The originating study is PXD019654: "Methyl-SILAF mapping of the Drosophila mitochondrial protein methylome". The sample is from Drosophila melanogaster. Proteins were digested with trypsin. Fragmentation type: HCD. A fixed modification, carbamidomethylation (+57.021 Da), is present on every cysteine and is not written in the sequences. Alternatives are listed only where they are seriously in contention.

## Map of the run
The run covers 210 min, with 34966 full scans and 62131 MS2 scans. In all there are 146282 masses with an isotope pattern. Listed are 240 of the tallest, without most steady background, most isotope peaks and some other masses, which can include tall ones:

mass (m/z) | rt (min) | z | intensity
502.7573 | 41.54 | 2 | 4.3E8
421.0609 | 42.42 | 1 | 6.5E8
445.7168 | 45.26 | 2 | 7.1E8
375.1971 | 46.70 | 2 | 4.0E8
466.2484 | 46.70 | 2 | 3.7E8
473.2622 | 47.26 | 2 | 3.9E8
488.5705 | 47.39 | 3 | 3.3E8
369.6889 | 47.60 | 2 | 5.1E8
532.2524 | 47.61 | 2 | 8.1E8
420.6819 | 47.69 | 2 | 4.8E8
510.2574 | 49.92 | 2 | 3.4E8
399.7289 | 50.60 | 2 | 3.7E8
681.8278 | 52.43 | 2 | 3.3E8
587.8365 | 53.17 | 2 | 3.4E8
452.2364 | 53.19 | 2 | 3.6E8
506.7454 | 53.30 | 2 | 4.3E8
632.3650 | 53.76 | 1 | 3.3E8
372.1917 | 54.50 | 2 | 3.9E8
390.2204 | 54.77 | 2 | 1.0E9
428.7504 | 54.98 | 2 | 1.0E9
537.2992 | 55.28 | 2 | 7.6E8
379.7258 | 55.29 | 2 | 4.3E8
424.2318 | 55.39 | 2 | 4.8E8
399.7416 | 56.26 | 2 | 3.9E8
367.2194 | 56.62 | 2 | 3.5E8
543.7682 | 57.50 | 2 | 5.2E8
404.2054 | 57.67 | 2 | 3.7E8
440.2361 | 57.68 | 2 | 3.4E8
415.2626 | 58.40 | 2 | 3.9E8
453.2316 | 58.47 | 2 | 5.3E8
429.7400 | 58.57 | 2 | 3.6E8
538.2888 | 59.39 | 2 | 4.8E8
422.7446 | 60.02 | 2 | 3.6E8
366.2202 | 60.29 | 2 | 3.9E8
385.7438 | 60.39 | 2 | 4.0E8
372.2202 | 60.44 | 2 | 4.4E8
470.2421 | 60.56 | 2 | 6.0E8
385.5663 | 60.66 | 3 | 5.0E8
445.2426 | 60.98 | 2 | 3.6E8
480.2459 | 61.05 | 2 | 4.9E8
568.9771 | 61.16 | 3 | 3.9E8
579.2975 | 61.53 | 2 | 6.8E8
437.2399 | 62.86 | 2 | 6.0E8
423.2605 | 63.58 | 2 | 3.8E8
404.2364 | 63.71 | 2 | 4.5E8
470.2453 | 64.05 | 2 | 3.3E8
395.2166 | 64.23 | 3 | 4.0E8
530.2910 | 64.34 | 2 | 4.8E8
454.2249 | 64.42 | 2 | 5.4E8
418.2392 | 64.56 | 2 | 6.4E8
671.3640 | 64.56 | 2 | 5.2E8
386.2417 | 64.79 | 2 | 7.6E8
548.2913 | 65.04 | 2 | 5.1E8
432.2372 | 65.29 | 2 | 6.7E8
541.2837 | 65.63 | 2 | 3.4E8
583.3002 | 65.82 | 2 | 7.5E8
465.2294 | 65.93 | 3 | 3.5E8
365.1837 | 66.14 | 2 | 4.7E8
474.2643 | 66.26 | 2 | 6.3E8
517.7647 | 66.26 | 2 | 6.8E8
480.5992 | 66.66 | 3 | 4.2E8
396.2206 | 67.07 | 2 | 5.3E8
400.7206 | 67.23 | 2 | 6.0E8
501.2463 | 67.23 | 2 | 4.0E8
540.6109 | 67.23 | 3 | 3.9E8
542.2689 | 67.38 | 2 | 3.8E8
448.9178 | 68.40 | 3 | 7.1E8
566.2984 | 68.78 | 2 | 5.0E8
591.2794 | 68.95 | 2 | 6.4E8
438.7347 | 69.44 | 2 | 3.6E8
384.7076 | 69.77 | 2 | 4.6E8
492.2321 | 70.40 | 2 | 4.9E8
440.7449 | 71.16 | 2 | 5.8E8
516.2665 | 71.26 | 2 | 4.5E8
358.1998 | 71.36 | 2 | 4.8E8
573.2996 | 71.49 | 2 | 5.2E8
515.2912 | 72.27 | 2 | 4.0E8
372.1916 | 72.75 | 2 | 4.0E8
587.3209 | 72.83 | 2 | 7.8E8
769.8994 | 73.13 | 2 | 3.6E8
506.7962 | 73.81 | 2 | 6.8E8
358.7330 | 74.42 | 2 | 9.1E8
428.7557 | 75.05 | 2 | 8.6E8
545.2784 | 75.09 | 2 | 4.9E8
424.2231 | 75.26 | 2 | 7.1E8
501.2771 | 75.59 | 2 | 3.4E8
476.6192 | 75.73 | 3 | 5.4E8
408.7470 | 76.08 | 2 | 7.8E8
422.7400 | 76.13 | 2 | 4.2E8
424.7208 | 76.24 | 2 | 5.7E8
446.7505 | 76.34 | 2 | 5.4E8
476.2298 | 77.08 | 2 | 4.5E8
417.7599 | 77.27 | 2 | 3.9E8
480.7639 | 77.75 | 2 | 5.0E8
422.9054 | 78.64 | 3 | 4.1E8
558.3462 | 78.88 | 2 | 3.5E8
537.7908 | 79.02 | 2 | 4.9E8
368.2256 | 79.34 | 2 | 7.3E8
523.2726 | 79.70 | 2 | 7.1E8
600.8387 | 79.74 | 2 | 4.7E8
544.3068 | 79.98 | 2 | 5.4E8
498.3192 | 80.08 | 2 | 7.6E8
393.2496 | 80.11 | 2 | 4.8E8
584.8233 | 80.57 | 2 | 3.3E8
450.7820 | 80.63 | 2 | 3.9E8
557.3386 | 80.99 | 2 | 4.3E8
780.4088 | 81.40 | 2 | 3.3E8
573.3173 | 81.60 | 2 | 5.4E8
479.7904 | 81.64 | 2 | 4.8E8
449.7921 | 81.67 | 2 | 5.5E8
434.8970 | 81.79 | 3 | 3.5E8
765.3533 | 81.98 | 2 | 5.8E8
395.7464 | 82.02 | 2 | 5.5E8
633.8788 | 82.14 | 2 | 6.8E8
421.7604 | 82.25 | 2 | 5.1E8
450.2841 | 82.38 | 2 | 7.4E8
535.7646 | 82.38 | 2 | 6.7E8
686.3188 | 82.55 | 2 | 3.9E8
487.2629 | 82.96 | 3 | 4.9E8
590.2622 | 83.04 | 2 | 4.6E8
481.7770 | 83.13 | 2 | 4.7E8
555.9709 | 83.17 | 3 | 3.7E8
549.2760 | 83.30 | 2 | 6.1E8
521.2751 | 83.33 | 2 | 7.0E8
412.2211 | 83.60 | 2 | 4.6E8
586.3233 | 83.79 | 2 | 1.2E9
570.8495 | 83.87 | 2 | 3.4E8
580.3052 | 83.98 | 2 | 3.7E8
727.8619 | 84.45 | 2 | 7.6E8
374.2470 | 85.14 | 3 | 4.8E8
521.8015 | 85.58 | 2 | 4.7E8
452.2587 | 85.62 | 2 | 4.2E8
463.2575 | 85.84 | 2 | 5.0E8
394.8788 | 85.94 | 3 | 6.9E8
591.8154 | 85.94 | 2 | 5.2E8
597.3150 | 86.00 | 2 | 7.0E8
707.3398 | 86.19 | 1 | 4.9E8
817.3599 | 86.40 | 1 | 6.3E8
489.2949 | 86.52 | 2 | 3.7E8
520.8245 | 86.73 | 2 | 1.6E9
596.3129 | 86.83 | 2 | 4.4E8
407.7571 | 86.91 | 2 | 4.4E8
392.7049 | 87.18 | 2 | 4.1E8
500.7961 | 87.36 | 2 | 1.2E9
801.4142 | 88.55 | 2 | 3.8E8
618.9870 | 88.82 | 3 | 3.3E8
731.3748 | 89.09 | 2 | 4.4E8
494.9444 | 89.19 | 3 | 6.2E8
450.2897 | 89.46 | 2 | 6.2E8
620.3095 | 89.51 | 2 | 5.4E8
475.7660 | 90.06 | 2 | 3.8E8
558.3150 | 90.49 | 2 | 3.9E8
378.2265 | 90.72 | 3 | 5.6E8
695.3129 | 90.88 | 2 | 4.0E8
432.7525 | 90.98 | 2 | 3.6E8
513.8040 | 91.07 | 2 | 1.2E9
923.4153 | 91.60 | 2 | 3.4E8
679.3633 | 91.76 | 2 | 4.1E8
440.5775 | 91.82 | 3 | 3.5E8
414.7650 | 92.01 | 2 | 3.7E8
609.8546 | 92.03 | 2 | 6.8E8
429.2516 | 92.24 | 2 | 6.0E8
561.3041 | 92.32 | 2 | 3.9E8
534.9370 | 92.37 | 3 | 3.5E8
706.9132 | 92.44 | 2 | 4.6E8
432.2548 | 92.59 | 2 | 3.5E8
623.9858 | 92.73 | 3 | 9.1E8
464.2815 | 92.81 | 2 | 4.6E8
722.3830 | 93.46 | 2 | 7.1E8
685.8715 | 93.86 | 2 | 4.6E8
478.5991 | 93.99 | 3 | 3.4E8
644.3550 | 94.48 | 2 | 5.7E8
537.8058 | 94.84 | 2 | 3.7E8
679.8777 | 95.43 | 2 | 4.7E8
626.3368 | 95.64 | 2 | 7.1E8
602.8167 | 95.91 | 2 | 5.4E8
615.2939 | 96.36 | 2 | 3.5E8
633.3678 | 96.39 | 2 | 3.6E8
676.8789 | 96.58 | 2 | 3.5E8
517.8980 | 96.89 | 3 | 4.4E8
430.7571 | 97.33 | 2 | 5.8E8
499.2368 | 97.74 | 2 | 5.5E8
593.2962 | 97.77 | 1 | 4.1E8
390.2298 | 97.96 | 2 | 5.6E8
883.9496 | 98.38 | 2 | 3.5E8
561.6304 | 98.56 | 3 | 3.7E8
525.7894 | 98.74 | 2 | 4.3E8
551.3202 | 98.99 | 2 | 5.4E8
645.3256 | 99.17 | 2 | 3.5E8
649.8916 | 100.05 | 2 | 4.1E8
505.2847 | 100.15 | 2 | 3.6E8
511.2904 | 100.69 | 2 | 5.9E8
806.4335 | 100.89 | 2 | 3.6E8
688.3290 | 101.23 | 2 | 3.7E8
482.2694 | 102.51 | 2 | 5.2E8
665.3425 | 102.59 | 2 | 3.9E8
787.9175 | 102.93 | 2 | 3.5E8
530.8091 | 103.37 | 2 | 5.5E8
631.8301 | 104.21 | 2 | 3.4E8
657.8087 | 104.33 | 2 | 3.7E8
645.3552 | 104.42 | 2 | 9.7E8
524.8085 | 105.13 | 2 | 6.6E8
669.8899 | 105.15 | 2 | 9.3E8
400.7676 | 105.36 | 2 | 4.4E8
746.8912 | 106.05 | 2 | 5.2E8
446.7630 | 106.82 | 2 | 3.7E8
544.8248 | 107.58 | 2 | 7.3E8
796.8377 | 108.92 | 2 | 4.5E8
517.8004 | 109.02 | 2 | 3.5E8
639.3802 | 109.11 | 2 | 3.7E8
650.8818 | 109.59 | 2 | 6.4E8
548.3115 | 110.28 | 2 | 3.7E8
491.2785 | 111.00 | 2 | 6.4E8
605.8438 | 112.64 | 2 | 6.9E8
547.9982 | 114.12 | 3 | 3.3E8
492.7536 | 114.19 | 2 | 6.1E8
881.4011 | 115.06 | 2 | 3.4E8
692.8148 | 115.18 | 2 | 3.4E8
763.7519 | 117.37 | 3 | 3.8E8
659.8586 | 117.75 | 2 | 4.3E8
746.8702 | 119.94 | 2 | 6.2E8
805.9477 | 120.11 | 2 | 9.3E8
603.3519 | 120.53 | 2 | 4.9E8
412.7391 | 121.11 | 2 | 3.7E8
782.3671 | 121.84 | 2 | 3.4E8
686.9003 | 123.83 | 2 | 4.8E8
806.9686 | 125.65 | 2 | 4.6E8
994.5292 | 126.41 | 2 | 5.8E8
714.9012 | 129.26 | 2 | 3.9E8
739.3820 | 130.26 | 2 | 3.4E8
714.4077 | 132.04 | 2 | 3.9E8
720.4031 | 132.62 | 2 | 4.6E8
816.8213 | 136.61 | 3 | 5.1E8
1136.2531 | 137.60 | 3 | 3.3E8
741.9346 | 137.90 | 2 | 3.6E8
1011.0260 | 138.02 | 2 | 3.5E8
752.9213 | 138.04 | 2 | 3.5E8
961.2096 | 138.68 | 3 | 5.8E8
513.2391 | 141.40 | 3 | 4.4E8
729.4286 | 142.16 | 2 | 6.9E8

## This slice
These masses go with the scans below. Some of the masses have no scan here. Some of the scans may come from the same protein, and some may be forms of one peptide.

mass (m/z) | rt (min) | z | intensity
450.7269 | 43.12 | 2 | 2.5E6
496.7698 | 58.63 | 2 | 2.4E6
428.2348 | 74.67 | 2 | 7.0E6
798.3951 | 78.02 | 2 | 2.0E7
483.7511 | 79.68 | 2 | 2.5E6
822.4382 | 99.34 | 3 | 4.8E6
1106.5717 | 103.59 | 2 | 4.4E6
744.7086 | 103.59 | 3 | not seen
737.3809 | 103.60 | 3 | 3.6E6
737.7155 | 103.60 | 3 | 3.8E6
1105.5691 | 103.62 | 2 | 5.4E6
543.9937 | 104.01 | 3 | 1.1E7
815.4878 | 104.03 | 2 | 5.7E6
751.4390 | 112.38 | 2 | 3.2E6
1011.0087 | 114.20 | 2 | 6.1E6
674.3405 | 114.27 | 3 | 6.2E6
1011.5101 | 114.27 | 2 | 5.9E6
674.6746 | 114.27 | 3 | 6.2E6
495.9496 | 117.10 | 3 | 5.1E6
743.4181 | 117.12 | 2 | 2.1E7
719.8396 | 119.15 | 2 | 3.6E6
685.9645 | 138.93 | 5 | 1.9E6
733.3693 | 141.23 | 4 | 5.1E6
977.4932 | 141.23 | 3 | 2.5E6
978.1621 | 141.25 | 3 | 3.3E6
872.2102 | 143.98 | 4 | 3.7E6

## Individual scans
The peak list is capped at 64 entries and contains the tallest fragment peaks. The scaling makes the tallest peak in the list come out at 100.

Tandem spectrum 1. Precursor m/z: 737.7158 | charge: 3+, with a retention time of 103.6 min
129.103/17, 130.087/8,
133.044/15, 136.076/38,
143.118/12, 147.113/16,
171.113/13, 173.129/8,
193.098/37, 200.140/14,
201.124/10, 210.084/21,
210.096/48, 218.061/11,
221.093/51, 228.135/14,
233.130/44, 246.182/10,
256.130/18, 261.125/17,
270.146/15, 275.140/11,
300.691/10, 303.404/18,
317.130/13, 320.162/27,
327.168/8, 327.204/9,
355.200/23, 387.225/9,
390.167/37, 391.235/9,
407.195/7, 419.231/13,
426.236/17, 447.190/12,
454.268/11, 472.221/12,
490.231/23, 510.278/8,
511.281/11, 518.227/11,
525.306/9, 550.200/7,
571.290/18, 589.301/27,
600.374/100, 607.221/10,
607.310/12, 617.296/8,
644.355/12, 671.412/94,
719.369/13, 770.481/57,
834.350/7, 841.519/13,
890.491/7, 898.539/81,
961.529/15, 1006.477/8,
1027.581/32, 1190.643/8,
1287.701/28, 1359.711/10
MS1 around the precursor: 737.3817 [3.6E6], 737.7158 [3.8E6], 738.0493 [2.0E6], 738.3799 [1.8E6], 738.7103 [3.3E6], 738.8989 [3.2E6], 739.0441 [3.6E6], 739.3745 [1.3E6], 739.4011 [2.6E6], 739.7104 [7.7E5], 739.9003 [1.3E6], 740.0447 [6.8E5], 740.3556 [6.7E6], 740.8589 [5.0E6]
Labelled peaks: y1-H2O 129.10 | y1-NH3 130.09 | imm C(cam) 133.04 | imm Y 136.08 | int AV-CO 143.12 | y1 147.11 | int AV 171.11 | y3++ 173.13 | a2 193.10 | int TV 201.12 | int GC 218.06 | b2 221.09 | int GAV 228.14 | int PY-CO 233.13 | y2 246.18 | int APS 256.13 | int PY 261.13 | y6++ 300.69 | int VGC 317.13 | b3 320.16 | int APSA 327.17 | y7-H2O++ 327.20 | int VAPS 355.20 | int VSTV 387.23 | int PYE 390.17 | b4 407.20 | int PYEG 447.19 | int PSAVV 454.27 | b5-H2O 490.23 | int PYEGA 518.23 | int CPYE 550.20 | b6-H2O 589.30 | y6 600.37 | b6 607.31 | int PYEGAV 617.30 | y13++ 644.36 | y7 671.41 | y8 770.48 | y9 841.52 | y10 898.54 | y11 1027.58 | y12 1190.64 | y13 1287.70
First choice: GYVSTVVGCPYEGAVAPSAVVK as its M+1 isotope (99%)
Source protein: hydroxymethylglutaryl-CoA lyase (Hmgcl, Q9VM58)

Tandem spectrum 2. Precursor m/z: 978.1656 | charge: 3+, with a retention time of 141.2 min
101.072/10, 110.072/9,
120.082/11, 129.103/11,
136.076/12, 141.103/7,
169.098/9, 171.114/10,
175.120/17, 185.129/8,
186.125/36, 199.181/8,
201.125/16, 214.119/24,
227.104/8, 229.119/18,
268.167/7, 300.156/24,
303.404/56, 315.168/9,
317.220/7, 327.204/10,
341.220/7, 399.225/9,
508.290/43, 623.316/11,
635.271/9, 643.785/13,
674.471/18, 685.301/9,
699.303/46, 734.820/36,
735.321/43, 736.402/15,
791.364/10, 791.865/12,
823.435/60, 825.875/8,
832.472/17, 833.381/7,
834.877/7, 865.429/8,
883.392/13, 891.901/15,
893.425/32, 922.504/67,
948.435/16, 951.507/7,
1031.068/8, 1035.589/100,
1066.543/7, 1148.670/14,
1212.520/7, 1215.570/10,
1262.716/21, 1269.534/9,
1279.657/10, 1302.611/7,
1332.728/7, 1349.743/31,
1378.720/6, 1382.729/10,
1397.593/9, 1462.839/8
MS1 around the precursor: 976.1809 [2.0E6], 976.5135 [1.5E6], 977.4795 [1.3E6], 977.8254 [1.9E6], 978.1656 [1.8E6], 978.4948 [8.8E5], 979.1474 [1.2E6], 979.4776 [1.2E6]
Labelled peaks: imm Q 101.07 | imm H 110.07 | imm Y 136.08 | int AV 171.11 | y1 175.12 | int LA 185.13 | a2 201.13 | b2 229.12 | b3 300.16 | int LSN 315.17 | int NIL 341.22 | b4 399.23 | y4 508.29 | y5 623.32 | b11++ 635.27 | b12++ 699.30 | b13++ 734.82 | b13++ M+1 735.32 | y6 736.40 | b14++ 791.36 | b14++ M+1 791.87 | y7 823.44 | b15-H2O++ 825.88 | b7 833.38 | b15++ 834.88 | b16-NH3++ 883.39 | b16++ 891.90 | y8 922.50 | b17++ 948.44 | y9 1035.59 | y10 1148.67 | b10 1212.52 | y11 1262.72 | b11 1269.53 | y12-NH3 1332.73 | y12 1349.74 | b12 1397.59 | y13 1462.84
First choice: DLAVHCHDTYGQALSNILVSLDYGIR as its M+2 isotope (99%)
Source protein: hydroxymethylglutaryl-CoA lyase (Hmgcl, Q9VM58)

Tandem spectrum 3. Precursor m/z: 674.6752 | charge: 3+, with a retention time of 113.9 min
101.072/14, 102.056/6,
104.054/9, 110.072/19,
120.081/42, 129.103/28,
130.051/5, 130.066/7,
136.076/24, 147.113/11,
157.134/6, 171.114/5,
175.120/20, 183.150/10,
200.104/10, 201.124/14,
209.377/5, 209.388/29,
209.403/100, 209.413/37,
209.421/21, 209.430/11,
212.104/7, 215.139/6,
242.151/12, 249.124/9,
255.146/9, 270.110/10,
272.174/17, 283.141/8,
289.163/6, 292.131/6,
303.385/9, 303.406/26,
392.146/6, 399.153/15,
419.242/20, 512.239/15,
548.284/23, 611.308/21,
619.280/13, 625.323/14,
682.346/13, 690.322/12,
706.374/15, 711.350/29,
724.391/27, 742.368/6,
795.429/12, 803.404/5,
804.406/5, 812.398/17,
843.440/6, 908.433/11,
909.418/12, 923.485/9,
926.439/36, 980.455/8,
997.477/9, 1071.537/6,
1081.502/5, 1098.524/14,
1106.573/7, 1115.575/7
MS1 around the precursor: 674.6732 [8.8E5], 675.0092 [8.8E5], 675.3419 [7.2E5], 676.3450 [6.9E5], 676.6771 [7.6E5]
Labelled peaks: imm Q 101.07 | imm E 102.06 | imm F 120.08 | imm Y 136.08 | int VA 171.11 | y1 175.12 | a2 183.15 | int AQ 200.10 | y2-NH3 255.15 | int PGD 270.11 | y2 272.17 | int PGDE 399.15 | y3 419.24 | b5 512.24 | y4 548.28 | int PGDELV 611.31 | b6 625.32 | b7-H2O 706.37 | y5 711.35 | b7 724.39 | b8 795.43 | y6 812.40 | y7-H2O 908.43 | y7-NH3 909.42 | b9 923.49 | y7 926.44 | y8-NH3 980.46 | y8 997.48 | y9-NH3 1081.50 | y9 1098.52
First choice: IPGDELVAQTANTYEFPR as its M+1 isotope (99%)
Source protein: GEO07745p1 (BcDNA:RE41194, Q9VWT7)

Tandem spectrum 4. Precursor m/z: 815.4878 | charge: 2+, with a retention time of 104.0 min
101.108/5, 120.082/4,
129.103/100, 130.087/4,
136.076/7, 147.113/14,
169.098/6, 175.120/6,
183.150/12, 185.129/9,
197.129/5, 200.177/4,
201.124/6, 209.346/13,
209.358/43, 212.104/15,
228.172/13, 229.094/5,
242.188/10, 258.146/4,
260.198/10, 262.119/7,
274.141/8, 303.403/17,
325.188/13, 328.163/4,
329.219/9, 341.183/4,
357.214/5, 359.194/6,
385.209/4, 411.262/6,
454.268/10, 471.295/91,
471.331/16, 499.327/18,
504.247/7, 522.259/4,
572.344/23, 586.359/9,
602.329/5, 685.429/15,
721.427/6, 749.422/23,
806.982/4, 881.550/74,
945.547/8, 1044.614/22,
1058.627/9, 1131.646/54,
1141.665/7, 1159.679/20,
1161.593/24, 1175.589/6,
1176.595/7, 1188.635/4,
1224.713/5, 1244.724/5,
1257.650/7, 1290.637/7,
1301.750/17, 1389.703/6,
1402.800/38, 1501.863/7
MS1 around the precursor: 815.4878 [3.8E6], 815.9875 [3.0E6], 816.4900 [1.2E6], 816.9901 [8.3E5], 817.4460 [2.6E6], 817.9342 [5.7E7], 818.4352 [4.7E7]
Labelled peaks: a1 101.11 | y1-H2O 129.10 | y1-NH3 130.09 | imm Y 136.08 | y1 147.11 | int PV 197.13 | a2 200.18 | int VT 201.12 | int PN 212.10 | b2 228.17 | y2-H2O 242.19 | int VTG 258.15 | y2 260.20 | int PNL 325.19 | b3 329.22 | y3-NH3 357.21 | int TGIS 359.19 | int PVLT 411.26 | y4-NH3 454.27 | y4 471.30 | a5 471.33 | b5 499.33 | y5 572.34 | b6 586.36 | y6 685.43 | a7 721.43 | b7 749.42 | y8 881.55 | b9 945.55 | y9 1044.61 | b10 1058.63 | y10 1131.65 | b11-H2O 1141.67 | b11 1159.68 | y11 1244.72 | y12 1301.75 | y13 1402.80 | y14 1501.86
First choice: KVTGISYPVLTPNLK (99%)
Source protein: hydroxymethylglutaryl-CoA lyase (Hmgcl, Q9VM58)

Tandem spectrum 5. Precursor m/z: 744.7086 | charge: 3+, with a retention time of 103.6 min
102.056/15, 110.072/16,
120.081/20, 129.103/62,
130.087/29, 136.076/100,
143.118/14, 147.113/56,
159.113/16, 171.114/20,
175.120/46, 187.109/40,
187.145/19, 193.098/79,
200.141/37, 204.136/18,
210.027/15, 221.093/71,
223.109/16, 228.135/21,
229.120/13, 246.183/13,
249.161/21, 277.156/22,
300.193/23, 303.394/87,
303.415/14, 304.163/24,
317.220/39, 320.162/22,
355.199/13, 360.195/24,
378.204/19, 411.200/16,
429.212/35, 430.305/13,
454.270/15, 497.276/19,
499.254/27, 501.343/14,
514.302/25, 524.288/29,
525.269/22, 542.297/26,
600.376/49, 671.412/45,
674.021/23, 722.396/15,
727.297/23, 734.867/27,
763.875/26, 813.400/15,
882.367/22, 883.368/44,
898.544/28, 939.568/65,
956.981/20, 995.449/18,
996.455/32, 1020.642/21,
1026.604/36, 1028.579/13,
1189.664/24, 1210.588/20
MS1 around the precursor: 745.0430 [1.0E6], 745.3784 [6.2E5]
Labelled peaks: y1-H2O 129.10 | y1-NH3 130.09 | imm Y 136.08 | y1 147.11 | a2 193.10 | b2 221.09 | int GAV 228.14 | y2 246.18 | int TVV 300.19 | b3 320.16 | int VAPS 355.20 | int PSAVV 454.27 | y6 600.38 | y7 671.41 | y15++ 763.88 | y16++ 813.40 | y10 898.54 | y19++ 956.98
First choice: GYVSTVVGCPYEGAVAPSAVVK with a sodium ion in place of a proton (+21.982 Da) (unlocalised) (40%) or something unlisted (60%)
Source protein: hydroxymethylglutaryl-CoA lyase (Hmgcl, Q9VM58), if the peptide is right

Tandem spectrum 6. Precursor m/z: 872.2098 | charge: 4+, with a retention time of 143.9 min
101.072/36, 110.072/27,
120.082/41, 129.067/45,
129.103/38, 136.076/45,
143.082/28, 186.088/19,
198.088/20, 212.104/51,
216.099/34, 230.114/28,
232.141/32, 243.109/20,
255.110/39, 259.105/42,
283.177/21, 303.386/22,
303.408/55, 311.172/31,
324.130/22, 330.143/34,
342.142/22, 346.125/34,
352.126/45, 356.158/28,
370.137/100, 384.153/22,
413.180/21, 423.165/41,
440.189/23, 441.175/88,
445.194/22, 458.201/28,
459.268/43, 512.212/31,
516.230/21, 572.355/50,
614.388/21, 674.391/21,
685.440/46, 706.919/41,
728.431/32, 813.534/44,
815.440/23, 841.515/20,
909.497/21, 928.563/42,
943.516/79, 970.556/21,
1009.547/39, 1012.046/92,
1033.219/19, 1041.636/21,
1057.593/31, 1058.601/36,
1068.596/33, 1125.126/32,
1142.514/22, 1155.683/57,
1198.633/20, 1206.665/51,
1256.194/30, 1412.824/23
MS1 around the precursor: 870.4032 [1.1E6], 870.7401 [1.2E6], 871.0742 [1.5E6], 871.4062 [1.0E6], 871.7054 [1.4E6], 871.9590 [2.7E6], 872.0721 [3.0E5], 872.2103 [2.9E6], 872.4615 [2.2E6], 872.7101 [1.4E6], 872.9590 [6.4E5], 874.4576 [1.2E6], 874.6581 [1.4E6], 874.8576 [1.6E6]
Labelled peaks: a2 101.07 | imm H 110.07 | b2 129.07 | imm Y 136.08 | int AA 143.08 | int NA 186.09 | b3-H2O 198.09 | b3 216.10 | y2 232.14 | int GNA 243.11 | b4-H2O 255.11 | int SGN 259.11 | int ASGN 330.14 | int TED 346.13 | b5-NH3 370.14 | b6-H2O 440.19 | b6-NH3 441.18 | int TEDV 445.19 | b6 458.20 | y4 459.27 | b7-NH3 512.21 | y5 572.36 | y6 685.44 | y13++ 706.92 | y7 813.53 | y8 928.56 | y18++ 943.52 | y28+++ 1009.55 | y19++ 1012.05 | y29+++ 1033.22 | y9 1041.64 | y20++ 1068.60 | y21++ 1125.13 | y10 1155.68 | y22++ 1206.67 | y23++ 1256.19 | y13 1412.82
First choice: GASGNAATEDVVYLLHGMGLDTGVNLDKLIQVGR as its M+2 isotope (99%)
Source protein: hydroxymethylglutaryl-CoA lyase (Hmgcl, Q9VM58)

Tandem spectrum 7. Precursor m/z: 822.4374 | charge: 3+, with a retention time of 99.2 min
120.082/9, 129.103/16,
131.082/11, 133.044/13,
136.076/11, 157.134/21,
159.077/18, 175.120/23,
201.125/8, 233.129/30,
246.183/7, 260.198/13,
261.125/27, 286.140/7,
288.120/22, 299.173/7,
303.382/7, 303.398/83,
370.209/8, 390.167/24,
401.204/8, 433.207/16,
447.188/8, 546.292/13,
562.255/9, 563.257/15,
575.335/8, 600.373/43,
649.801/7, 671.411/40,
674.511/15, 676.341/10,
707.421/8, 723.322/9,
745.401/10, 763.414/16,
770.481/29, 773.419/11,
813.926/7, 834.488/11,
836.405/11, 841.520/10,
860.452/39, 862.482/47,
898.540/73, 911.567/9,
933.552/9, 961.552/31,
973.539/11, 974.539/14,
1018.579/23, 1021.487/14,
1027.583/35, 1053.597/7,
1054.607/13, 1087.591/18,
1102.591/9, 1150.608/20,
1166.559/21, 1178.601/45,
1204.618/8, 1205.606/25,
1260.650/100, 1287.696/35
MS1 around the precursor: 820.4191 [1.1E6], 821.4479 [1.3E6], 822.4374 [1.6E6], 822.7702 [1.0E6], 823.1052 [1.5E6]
Labelled peaks: b2-NH3++ 120.08 | y1-H2O 129.10 | imm C(cam) 133.04 | imm Y 136.08 | y2 246.18 | int GAVA 299.17 | int PYE 390.17 | int PYEG 447.19 | b5 575.34 | y6 600.37 | y7 671.41 | b7-H2O 745.40 | b7 763.41 | y8 770.48 | a8 834.49 | y9 841.52 | b8 862.48 | y10 898.54 | a9 933.55 | b9 961.55 | b10 1018.58 | y11 1027.58 | a11 1150.61 | b11 1178.60 | y13 1287.70
First choice: VRGYVSTVVGCPYEGAVAPSAVVK (99%)
Source protein: hydroxymethylglutaryl-CoA lyase (Hmgcl, Q9VM58)

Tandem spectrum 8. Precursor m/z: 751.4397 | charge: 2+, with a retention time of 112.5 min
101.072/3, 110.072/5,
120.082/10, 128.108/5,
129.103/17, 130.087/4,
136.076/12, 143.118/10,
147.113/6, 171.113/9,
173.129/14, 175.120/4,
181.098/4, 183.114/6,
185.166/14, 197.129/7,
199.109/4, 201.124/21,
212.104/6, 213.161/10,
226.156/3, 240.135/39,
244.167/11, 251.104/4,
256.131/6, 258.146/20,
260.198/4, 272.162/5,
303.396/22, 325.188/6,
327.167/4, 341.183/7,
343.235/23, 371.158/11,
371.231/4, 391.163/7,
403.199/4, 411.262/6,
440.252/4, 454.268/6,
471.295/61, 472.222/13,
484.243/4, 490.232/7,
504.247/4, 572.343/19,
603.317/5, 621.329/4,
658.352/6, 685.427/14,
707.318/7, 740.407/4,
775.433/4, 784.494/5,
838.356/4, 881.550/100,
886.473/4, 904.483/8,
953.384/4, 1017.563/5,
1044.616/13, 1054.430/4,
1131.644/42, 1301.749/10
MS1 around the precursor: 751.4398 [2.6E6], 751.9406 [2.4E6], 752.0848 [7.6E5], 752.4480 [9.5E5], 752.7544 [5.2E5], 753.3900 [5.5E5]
Against scan 4, the neutral mass is about 128.10 Da lighter. Recurring here: that scan's y2, y4, y5, y6, y8, y9, y10 and y12. Moved by the same mass: scan 4's b3 to 201.12 (b2 here), b5 to 371.23 (b4 here), b7 to 621.33 (b6 here).
Labelled peaks: y1-H2O 129.10 | y1-NH3 130.09 | imm Y 136.08 | int GI-CO 143.12 | y1 147.11 | int GI 171.11 | a2 173.13 | int TP-H2O 181.10 | b2-H2O 183.11 | int VL-CO 185.17 | int PV 197.13 | int TP 199.11 | b2 201.12 | int PN 212.10 | int VL 213.16 | b3-H2O 240.14 | int SY 251.10 | b3 258.15 | y2 260.20 | int TGI 272.16 | int PNL 325.19 | a4 343.24 | b4 371.23 | int PVLT 411.26 | b5-H2O 440.25 | y4-NH3 454.27 | y4 471.30 | y5 572.34 | b6-H2O 603.32 | b6 621.33 | y6 685.43 | y7 784.49 | y8 881.55 | y9 1044.62 | y10 1131.64 | y12 1301.75
First choice: VTGISYPVLTPNLK (99%)
Source protein: hydroxymethylglutaryl-CoA lyase (Hmgcl, Q9VM58)

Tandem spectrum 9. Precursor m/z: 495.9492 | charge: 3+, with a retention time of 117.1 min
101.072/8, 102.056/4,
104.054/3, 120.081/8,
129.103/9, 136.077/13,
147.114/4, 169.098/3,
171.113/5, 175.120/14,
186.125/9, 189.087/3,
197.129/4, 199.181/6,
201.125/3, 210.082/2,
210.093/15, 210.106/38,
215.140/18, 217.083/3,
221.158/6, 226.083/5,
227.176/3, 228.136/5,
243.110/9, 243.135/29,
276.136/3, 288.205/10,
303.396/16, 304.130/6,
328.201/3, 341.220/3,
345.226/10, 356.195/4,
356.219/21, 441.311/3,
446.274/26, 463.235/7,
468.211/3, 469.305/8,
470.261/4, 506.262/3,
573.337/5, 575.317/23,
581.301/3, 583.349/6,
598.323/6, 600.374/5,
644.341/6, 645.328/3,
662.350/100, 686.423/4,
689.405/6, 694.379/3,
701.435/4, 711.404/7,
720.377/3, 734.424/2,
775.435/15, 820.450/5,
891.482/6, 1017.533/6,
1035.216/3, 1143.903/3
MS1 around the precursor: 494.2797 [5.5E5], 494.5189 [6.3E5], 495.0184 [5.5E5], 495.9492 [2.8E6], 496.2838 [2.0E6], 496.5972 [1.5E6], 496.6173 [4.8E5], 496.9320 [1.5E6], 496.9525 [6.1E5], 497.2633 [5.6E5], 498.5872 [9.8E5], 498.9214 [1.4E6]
Labelled peaks: imm Q 101.07 | imm E 102.06 | int GL 171.11 | y1 175.12 | int SE-CO 189.09 | int LI-CO 199.18 | int LS 201.13 | a2 215.14 | int SE 217.08 | int LI 227.18 | int IN 228.14 | int NQ 243.11 | b2 243.14 | y2 288.21 | y3-NH3 328.20 | int LIN 341.22 | y3 345.23 | int INQ 356.20 | b3 356.22 | a4 441.31 | y4 446.27 | b4 469.31 | int ELIN 470.26 | y5 575.32 | b5 583.35 | y6-H2O 644.34 | y6-NH3 645.33 | y6 662.35 | b6-NH3 694.38 | b6 711.40 | y7 775.44 | y9 1017.53
First choice: IELINQLSETGLR (99%)
Source protein: hydroxymethylglutaryl-CoA lyase (Hmgcl, Q9VM58)
Probable co-eluting peptide: NVANPTAMLLCGVK [z=3] - y1 147.11 | y4 463.24 | y6 689.41 | y7 820.45 | y8 891.48

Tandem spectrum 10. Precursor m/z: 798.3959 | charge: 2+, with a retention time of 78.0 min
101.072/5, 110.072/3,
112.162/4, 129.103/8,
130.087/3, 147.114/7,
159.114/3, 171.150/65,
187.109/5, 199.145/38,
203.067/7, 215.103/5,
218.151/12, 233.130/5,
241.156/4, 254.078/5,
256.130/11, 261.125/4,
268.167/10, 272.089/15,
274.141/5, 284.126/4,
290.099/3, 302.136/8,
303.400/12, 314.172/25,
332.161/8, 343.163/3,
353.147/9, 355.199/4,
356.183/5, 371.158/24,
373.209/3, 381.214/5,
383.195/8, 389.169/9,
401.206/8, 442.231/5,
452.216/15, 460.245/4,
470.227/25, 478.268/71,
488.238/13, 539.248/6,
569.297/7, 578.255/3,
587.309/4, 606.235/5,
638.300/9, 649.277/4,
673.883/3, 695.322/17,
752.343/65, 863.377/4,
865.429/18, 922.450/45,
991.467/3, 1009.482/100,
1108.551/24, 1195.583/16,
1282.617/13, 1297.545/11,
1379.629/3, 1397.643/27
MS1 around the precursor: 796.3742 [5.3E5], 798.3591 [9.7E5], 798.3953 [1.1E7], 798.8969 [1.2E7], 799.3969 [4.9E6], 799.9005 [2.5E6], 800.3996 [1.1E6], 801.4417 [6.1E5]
Labelled peaks: y1-H2O 129.10 | y1-NH3 130.09 | y1 147.11 | int SV-CO 159.11 | a2 171.15 | int SV 187.11 | b2 199.15 | int DS 203.07 | int VD 215.10 | y2 218.15 | int PY-CO 233.13 | int SSV-H2O 256.13 | int PY 261.13 | int DSS-H2O 272.09 | int SSV 274.14 | int VDS-H2O 284.13 | int DSS 290.10 | int VDS 302.14 | b3 314.17 | int PYA 332.16 | a4 373.21 | y3 381.21 | b4-H2O 383.20 | int VDSS 389.17 | b4 401.21 | a5 460.25 | b5-H2O 470.23 | y4 478.27 | b5 488.24 | b6-H2O 569.30 | b6 587.31 | y5 638.30 | y6 695.32 | y7 752.34 | y8 865.43 | y9 922.45 | y10-H2O 991.47 | y10 1009.48 | y11 1108.55 | y12 1195.58 | y13 1282.62 | y14-H2O 1379.63 | y14 1397.64
First choice: VVDSSVSGLGGCPYAK (99%)
Source protein: hydroxymethylglutaryl-CoA lyase (Hmgcl, Q9VM58)

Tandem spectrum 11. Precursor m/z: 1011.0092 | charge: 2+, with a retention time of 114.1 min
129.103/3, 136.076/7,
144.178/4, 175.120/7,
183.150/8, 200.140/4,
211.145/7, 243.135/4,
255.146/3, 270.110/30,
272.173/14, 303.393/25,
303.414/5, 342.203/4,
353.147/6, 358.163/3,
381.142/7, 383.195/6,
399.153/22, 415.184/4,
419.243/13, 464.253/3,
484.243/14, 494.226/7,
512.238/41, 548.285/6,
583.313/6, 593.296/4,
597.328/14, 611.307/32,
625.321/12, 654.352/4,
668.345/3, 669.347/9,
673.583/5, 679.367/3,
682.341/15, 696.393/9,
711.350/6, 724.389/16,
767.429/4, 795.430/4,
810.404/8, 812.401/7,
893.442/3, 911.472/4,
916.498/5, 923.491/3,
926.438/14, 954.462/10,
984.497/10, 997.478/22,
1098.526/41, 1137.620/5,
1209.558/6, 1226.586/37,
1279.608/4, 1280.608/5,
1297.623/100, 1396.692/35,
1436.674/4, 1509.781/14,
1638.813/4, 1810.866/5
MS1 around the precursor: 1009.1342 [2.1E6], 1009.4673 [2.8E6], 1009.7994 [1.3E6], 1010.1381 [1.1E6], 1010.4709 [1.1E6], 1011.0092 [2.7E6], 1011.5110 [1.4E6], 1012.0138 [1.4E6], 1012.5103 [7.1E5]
Labelled peaks: imm Y 136.08 | y1 175.12 | a2 183.15 | b2 211.15 | int EL 243.14 | y2-NH3 255.15 | int PGD 270.11 | y2 272.17 | int ELV 342.20 | int DEL 358.16 | b4 383.20 | int PGDE 399.15 | int GDEL 415.18 | y3 419.24 | a5 484.24 | b5-H2O 494.23 | b5 512.24 | y4 548.29 | a6 597.33 | int PGDELV 611.31 | b6 625.32 | a7 696.39 | y5 711.35 | b7 724.39 | a8 767.43 | b8 795.43 | y6 812.40 | b9 923.49 | y7 926.44 | y17++ 954.46 | y8 997.48 | y9 1098.53 | y10-NH3 1209.56 | y10 1226.59 | y11-H2O 1279.61 | y11-NH3 1280.61 | y11 1297.62 | y12 1396.69 | y13 1509.78 | y14 1638.81 | y16 1810.87
First choice: IPGDELVAQTANTYEFPR (99%)
Source protein: GEO07745p1 (BcDNA:RE41194, Q9VWT7)

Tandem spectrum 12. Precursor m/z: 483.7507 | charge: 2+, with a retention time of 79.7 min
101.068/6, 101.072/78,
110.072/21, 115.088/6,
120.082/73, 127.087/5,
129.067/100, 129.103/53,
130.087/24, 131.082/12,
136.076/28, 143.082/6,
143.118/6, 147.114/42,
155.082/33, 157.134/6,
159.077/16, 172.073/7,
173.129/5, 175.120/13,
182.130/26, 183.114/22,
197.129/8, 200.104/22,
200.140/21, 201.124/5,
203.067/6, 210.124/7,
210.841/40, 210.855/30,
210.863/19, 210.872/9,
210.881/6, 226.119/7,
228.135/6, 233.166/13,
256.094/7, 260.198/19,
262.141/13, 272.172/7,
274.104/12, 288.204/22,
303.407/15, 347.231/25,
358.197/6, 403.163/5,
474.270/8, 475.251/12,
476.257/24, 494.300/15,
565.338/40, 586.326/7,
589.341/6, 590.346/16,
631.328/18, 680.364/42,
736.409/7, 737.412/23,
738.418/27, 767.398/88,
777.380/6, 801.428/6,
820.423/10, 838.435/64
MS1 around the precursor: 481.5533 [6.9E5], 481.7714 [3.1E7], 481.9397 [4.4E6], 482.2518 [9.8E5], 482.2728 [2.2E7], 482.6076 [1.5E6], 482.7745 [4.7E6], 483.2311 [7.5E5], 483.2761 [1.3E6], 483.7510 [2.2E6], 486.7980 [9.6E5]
Labelled peaks: a2 101.07 | int AA-CO 115.09 | imm F 120.08 | b2 129.07 | y1-H2O 129.10 | y1-NH3 130.09 | int AS-CO 131.08 | int AA 143.08 | y1 147.11 | int AS 159.08 | int SL-CO 173.13 | int SL-H2O 183.11 | b3 200.10 | int SL 201.12 | int SD 203.07 | int ASD-H2O 256.09 | y2 260.20 | int ASD 274.10 | y3 347.23 | y4 494.30 | y5 565.34 | y6 680.36 | y7 767.40 | y8-H2O 820.42 | y8 838.44
First choice: GAASDAFSLK (99%)
Source protein: hydroxymethylglutaryl-CoA lyase (Hmgcl, Q9VM58)

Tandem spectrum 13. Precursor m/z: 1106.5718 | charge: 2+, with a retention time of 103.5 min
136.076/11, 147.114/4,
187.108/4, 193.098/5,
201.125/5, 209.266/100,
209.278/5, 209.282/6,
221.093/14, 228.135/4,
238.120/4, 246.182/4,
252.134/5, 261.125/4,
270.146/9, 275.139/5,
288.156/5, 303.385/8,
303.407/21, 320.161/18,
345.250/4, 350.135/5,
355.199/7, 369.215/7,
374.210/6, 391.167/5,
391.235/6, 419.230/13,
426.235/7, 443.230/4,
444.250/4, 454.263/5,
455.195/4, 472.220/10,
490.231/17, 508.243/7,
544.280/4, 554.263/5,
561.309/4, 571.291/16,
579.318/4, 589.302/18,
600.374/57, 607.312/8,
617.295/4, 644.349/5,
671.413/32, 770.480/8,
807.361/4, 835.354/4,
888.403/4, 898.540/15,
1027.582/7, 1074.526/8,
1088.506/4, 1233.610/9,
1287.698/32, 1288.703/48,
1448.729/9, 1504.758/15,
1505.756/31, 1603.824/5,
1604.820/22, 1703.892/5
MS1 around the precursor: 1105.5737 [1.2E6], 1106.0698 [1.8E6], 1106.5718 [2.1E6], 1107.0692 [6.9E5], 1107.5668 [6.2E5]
Labelled peaks: imm Y 136.08 | y1 147.11 | a2 193.10 | b2 221.09 | int GAV 228.14 | y2 246.18 | int VST-H2O 270.15 | int VST 288.16 | b3 320.16 | y3 345.25 | int YEG 350.14 | int VAPS 355.20 | b5-H2O 490.23 | b5 508.24 | a6 579.32 | b6-H2O 589.30 | y6 600.37 | b6 607.31 | int PYEGAV 617.30 | y13++ 644.35 | y7 671.41 | y8 770.48 | y10 898.54 | y11 1027.58 | y13 1287.70 | y13 M+1 1288.70 | y15 1504.76 | y15 M+1 1505.76 | y16 1603.82 | y16 M+1 1604.82
First choice: GYVSTVVGCPYEGAVAPSAVVK as its M+2 isotope (99%)
Source protein: hydroxymethylglutaryl-CoA lyase (Hmgcl, Q9VM58)

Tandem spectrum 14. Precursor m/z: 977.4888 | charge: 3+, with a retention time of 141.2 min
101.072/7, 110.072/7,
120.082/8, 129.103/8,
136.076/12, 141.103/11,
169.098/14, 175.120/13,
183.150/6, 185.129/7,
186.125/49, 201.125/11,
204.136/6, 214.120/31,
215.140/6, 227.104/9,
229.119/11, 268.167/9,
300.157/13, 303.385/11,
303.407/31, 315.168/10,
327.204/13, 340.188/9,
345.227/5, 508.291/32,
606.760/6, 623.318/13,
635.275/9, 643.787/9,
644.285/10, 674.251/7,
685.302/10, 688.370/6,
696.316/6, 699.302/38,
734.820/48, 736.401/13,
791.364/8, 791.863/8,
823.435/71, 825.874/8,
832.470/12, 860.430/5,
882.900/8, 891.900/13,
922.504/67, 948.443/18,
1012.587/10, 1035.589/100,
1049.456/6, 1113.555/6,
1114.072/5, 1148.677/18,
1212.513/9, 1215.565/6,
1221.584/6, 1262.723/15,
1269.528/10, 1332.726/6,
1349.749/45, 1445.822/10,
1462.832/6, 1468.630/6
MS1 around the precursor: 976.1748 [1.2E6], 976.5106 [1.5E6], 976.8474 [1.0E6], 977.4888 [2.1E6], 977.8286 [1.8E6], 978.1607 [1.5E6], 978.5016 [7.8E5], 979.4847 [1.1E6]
Labelled peaks: imm Q 101.07 | imm H 110.07 | imm Y 136.08 | y1 175.12 | int LA 185.13 | a2 201.13 | b2 229.12 | b3 300.16 | int LSN 315.17 | y3 345.23 | y4 508.29 | b10++ 606.76 | y5 623.32 | b11++ 635.28 | b6 696.32 | b12++ 699.30 | b13++ 734.82 | y6 736.40 | b14++ 791.36 | b14++ M+1 791.86 | y7 823.44 | b15-H2O++ 825.87 | b16-H2O++ 882.90 | b16++ 891.90 | y8 922.50 | b17++ 948.44 | y9 1035.59 | b9 1049.46 | y10 1148.68 | b10 1212.51 | y11 1262.72 | b11 1269.53 | y12-NH3 1332.73 | y12 1349.75 | y13 1462.83 | b13 1468.63
First choice: DLAVHCHDTYGQALSNILVSLDYGIR (99%)
Source protein: hydroxymethylglutaryl-CoA lyase (Hmgcl, Q9VM58)

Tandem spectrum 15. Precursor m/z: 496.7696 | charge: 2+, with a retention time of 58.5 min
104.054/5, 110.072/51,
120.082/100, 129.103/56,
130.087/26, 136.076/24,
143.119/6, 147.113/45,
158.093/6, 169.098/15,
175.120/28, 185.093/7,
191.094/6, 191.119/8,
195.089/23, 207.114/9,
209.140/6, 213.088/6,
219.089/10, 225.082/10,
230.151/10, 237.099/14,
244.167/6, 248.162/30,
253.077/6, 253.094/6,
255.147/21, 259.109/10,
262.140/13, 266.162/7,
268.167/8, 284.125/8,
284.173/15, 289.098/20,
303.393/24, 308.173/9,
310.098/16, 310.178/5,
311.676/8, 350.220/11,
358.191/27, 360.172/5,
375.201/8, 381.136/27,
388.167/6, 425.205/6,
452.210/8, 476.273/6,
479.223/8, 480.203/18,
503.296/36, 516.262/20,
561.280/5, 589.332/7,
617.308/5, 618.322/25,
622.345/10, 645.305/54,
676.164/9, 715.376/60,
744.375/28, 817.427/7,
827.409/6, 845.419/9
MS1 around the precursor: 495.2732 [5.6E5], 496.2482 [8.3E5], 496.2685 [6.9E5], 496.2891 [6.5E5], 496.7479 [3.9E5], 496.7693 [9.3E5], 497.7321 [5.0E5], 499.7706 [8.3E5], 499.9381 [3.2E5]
Labelled peaks: imm M 104.05 | y1-H2O 129.10 | y1-NH3 130.09 | y1 147.11 | y2-H2O 230.15 | y2 248.16 | y4 476.27 | b4 516.26 | a5 617.31 | b5 645.31 | b6 744.38 | a7 817.43 | b7-H2O 827.41 | b7 845.42
First choice: RMLDEVTK as its M+1 isotope (95%)
Source protein: hydroxymethylglutaryl-CoA lyase (Hmgcl, Q9VM58)

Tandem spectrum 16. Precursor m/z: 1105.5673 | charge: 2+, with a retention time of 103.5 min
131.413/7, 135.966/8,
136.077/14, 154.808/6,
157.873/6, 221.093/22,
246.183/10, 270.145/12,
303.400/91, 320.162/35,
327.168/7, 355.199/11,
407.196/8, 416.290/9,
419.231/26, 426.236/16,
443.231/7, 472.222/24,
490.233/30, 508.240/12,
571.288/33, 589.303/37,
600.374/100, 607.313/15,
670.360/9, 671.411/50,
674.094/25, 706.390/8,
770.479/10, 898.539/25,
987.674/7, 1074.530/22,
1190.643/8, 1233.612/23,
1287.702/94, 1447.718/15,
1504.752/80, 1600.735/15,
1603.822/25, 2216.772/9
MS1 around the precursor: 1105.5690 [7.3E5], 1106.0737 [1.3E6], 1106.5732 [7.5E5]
Compared with scan 7, the neutral mass is about 255.17 Da lighter. Recurring here: scan 7's y2, y6, y7, y8, y10 and y13. Moved by the same mass: that scan's b5 to 320.16 (b3 here), b7 to 508.24 (b5 here), b8 to 607.31 (b6 here).
Labelled peaks: imm Y 136.08 | b2 221.09 | y2 246.18 | b3 320.16 | int APSA 327.17 | int VAPS 355.20 | b4 407.20 | y4 416.29 | b5-H2O 490.23 | b5 508.24 | b6-H2O 589.30 | y6 600.37 | b6 607.31 | y7 671.41 | y8 770.48 | y10 898.54 | y12 1190.64 | y13 1287.70 | y14 1447.72 | y15 1504.75 | y16 1603.82
First choice: GYVSTVVGCPYEGAVAPSAVVK (99%)
Source protein: hydroxymethylglutaryl-CoA lyase (Hmgcl, Q9VM58)

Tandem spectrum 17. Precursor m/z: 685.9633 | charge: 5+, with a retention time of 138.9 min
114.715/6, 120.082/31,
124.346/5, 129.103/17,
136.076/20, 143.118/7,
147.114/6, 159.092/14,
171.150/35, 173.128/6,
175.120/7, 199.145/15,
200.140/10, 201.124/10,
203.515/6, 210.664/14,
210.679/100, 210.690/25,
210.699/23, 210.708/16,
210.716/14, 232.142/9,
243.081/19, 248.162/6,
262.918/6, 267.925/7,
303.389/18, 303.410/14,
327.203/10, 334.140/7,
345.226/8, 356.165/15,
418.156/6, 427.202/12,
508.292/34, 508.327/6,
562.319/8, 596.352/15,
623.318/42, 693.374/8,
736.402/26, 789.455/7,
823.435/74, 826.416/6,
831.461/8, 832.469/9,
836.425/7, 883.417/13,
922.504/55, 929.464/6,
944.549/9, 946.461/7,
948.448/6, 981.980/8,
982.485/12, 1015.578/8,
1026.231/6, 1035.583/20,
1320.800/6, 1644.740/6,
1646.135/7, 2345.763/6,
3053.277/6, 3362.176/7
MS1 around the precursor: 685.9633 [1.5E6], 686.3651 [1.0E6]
Labelled peaks: imm Y 136.08 | a2 171.15 | y1 175.12 | b2 199.15 | y3 345.23 | y4 508.29 | y5 623.32 | y6 736.40 | y7 823.44 | y15++ 831.46 | y8 922.50 | b17++ 946.46 | b18++ 981.98 | b18++ M+1 982.49 | y9 1035.58
First choice: VVPAKDLAVHCHDTYGQALSNILVSLDYGIR as its M+1 isotope (85%) or something unlisted (15%)
Source protein: hydroxymethylglutaryl-CoA lyase (Hmgcl, Q9VM58)

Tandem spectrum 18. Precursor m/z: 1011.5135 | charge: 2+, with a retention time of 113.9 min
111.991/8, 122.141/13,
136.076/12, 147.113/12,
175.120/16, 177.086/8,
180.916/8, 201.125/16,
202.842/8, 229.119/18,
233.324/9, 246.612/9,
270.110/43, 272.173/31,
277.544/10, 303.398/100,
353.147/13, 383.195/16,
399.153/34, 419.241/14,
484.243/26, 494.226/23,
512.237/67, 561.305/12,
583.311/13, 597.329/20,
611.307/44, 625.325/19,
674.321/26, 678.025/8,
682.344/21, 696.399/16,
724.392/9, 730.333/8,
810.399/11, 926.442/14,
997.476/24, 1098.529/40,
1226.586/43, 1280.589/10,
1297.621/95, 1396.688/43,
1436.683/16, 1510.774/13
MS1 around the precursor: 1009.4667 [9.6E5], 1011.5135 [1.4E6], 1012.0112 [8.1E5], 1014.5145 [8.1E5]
Labelled peaks: imm Y 136.08 | y1 175.12 | int PGD 270.11 | y2 272.17 | b4 383.20 | int PGDE 399.15 | y3 419.24 | a5 484.24 | b5-H2O 494.23 | b5 512.24 | a6 597.33 | int PGDELV 611.31 | b6 625.33 | a7 696.40 | b7 724.39 | y7 926.44 | y8 997.48 | y9 1098.53 | y10 1226.59 | y11-NH3 1280.59 | y11 1297.62 | y12 1396.69
First choice: IPGDELVAQTANTYEFPR as its M+1 isotope (99%)
Source protein: GEO07745p1 (BcDNA:RE41194, Q9VWT7)

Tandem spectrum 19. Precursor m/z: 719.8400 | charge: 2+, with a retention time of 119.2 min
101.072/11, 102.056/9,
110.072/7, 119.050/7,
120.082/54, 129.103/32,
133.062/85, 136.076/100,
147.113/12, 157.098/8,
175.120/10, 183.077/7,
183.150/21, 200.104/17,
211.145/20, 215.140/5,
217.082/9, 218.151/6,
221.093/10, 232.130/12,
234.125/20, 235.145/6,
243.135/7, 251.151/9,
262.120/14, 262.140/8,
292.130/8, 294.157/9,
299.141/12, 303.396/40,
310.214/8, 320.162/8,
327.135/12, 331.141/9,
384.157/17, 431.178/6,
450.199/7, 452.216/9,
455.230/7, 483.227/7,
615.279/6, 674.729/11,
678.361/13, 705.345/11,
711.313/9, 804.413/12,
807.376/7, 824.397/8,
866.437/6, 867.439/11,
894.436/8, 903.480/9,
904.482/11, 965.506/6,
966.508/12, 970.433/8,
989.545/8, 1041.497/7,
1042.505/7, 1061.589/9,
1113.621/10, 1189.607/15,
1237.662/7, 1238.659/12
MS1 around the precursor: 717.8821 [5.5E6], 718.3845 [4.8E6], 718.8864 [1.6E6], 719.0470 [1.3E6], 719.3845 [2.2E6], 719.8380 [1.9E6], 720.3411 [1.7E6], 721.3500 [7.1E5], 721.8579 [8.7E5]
Labelled peaks: imm Q 101.07 | imm F 120.08 | y1 133.06 | imm Y 136.08 | y2 232.13 | a2 234.13 | b2 262.12 | int YGV 320.16 | b3-H2O 331.14 | int YYG 384.16 | int SYQA 450.20 | y4 452.22 | int YYGV 483.23 | y5 615.28 | b6 711.31 | b7-NH3 807.38 | b7 824.40 | b8-NH3 970.43
First choice: NFSYQALYYGVN (99%)
Source protein: GEO07745p1 (BcDNA:RE41194, Q9VWT7)
Probable co-eluting peptide: GHVIDGVSEFPLVVSDEVQK [z=3] - y1 147.11 | b3 294.16 | b7 678.36 | y6 705.35 | y7 804.41 | b9 894.44 | y8 903.48 | b10 1041.50 | y10 1113.62

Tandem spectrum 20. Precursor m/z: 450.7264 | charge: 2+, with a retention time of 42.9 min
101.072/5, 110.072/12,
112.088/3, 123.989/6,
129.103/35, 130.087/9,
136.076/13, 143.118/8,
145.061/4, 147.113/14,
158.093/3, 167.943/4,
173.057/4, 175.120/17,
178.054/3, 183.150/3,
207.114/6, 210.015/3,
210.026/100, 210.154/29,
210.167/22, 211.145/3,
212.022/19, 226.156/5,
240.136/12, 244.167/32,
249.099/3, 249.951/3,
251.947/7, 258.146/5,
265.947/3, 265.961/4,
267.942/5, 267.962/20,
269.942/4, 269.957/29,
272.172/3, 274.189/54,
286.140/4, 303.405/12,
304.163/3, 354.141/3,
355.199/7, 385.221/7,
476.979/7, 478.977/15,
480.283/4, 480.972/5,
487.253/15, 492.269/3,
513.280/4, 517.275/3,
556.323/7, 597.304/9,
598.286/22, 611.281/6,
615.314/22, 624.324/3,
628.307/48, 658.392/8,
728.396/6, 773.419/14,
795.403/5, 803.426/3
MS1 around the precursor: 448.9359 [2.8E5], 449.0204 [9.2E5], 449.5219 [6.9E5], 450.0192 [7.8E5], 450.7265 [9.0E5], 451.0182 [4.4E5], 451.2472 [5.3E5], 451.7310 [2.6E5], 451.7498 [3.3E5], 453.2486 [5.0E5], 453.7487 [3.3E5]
Labelled peaks: imm Q 101.07 | y1-H2O 129.10 | y1-NH3 130.09 | a2 145.06 | y1 147.11 | b2 173.06 | y2-H2O 226.16 | y2 244.17 | a3 258.15 | b3 286.14 | y3-H2O 355.20 | y4 487.25 | y5-H2O 597.30 | y5-NH3 598.29 | y5 615.31 | y6 728.40
First choice: DGLQNEPK (99%)
Source protein: hydroxymethylglutaryl-CoA lyase (Hmgcl, Q9VM58)
Probable co-eluting peptide: RLDQDVR [z=2] - y1 175.12 | y2 274.19 | b3 385.22 | b4 513.28 | y4 517.28 | b5 628.31

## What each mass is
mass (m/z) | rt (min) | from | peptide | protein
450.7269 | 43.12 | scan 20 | DGLQNEPK | Hmgcl
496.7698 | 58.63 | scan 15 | RMLDEVTK as its M+1 isotope | Hmgcl
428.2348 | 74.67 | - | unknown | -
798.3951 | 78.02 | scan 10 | VVDSSVSGLGGCPYAK | Hmgcl
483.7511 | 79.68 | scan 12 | GAASDAFSLK | Hmgcl
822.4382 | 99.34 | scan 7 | VRGYVSTVVGCPYEGAVAPSAVVK | Hmgcl
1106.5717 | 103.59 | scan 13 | GYVSTVVGCPYEGAVAPSAVVK as its M+2 isotope | Hmgcl
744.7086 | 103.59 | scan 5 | GYVSTVVGCPYEGAVAPSAVVK with a sodium ion in place of a proton (+21.982 Da); the site is not settled (only a guess) | Hmgcl, if the peptide is right
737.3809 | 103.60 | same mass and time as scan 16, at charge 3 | GYVSTVVGCPYEGAVAPSAVVK | Hmgcl
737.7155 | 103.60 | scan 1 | GYVSTVVGCPYEGAVAPSAVVK as its M+1 isotope | Hmgcl
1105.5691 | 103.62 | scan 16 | GYVSTVVGCPYEGAVAPSAVVK | Hmgcl
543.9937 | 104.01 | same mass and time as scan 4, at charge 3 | KVTGISYPVLTPNLK | Hmgcl
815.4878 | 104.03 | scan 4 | KVTGISYPVLTPNLK | Hmgcl
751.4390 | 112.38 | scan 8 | VTGISYPVLTPNLK | Hmgcl
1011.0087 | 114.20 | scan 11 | IPGDELVAQTANTYEFPR | GEO07745p1 (Q9VWT7)
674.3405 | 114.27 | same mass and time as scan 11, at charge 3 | IPGDELVAQTANTYEFPR | GEO07745p1 (Q9VWT7)
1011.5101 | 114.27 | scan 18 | IPGDELVAQTANTYEFPR as its M+1 isotope | GEO07745p1 (Q9VWT7)
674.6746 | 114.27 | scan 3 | IPGDELVAQTANTYEFPR as its M+1 isotope | GEO07745p1 (Q9VWT7)
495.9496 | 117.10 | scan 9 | IELINQLSETGLR | Hmgcl
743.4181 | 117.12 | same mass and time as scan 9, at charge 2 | IELINQLSETGLR | Hmgcl
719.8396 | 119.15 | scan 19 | NFSYQALYYGVN | GEO07745p1 (Q9VWT7)
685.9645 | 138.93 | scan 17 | VVPAKDLAVHCHDTYGQALSNILVSLDYGIR as its M+1 isotope | Hmgcl
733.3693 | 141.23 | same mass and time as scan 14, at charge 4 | DLAVHCHDTYGQALSNILVSLDYGIR | Hmgcl
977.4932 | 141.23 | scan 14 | DLAVHCHDTYGQALSNILVSLDYGIR | Hmgcl
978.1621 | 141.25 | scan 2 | DLAVHCHDTYGQALSNILVSLDYGIR as its M+2 isotope | Hmgcl
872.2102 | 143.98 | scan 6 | GASGNAATEDVVYLLHGMGLDTGVNLDKLIQVGR as its M+2 isotope | Hmgcl

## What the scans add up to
- Scans 1, 2, 4, 6, 7, 8, 9, 10, 12, 13, 14, 15, 16, 17 and 20: 12 peptides of hydroxymethylglutaryl-CoA lyase (Hmgcl, Q9VM58). These scans cover residues 35-42, 50-62, 90-104, 121-130, 157-180 and 209-297 of its 323 residues. Scan 5 may belong here too.
- Scans 3, 11, 18 and 19: 2 peptides of GEO07745p1 (BcDNA:RE41194, Q9VWT7). These scans cover residues 77-94 and 152-163 of its 163 residues.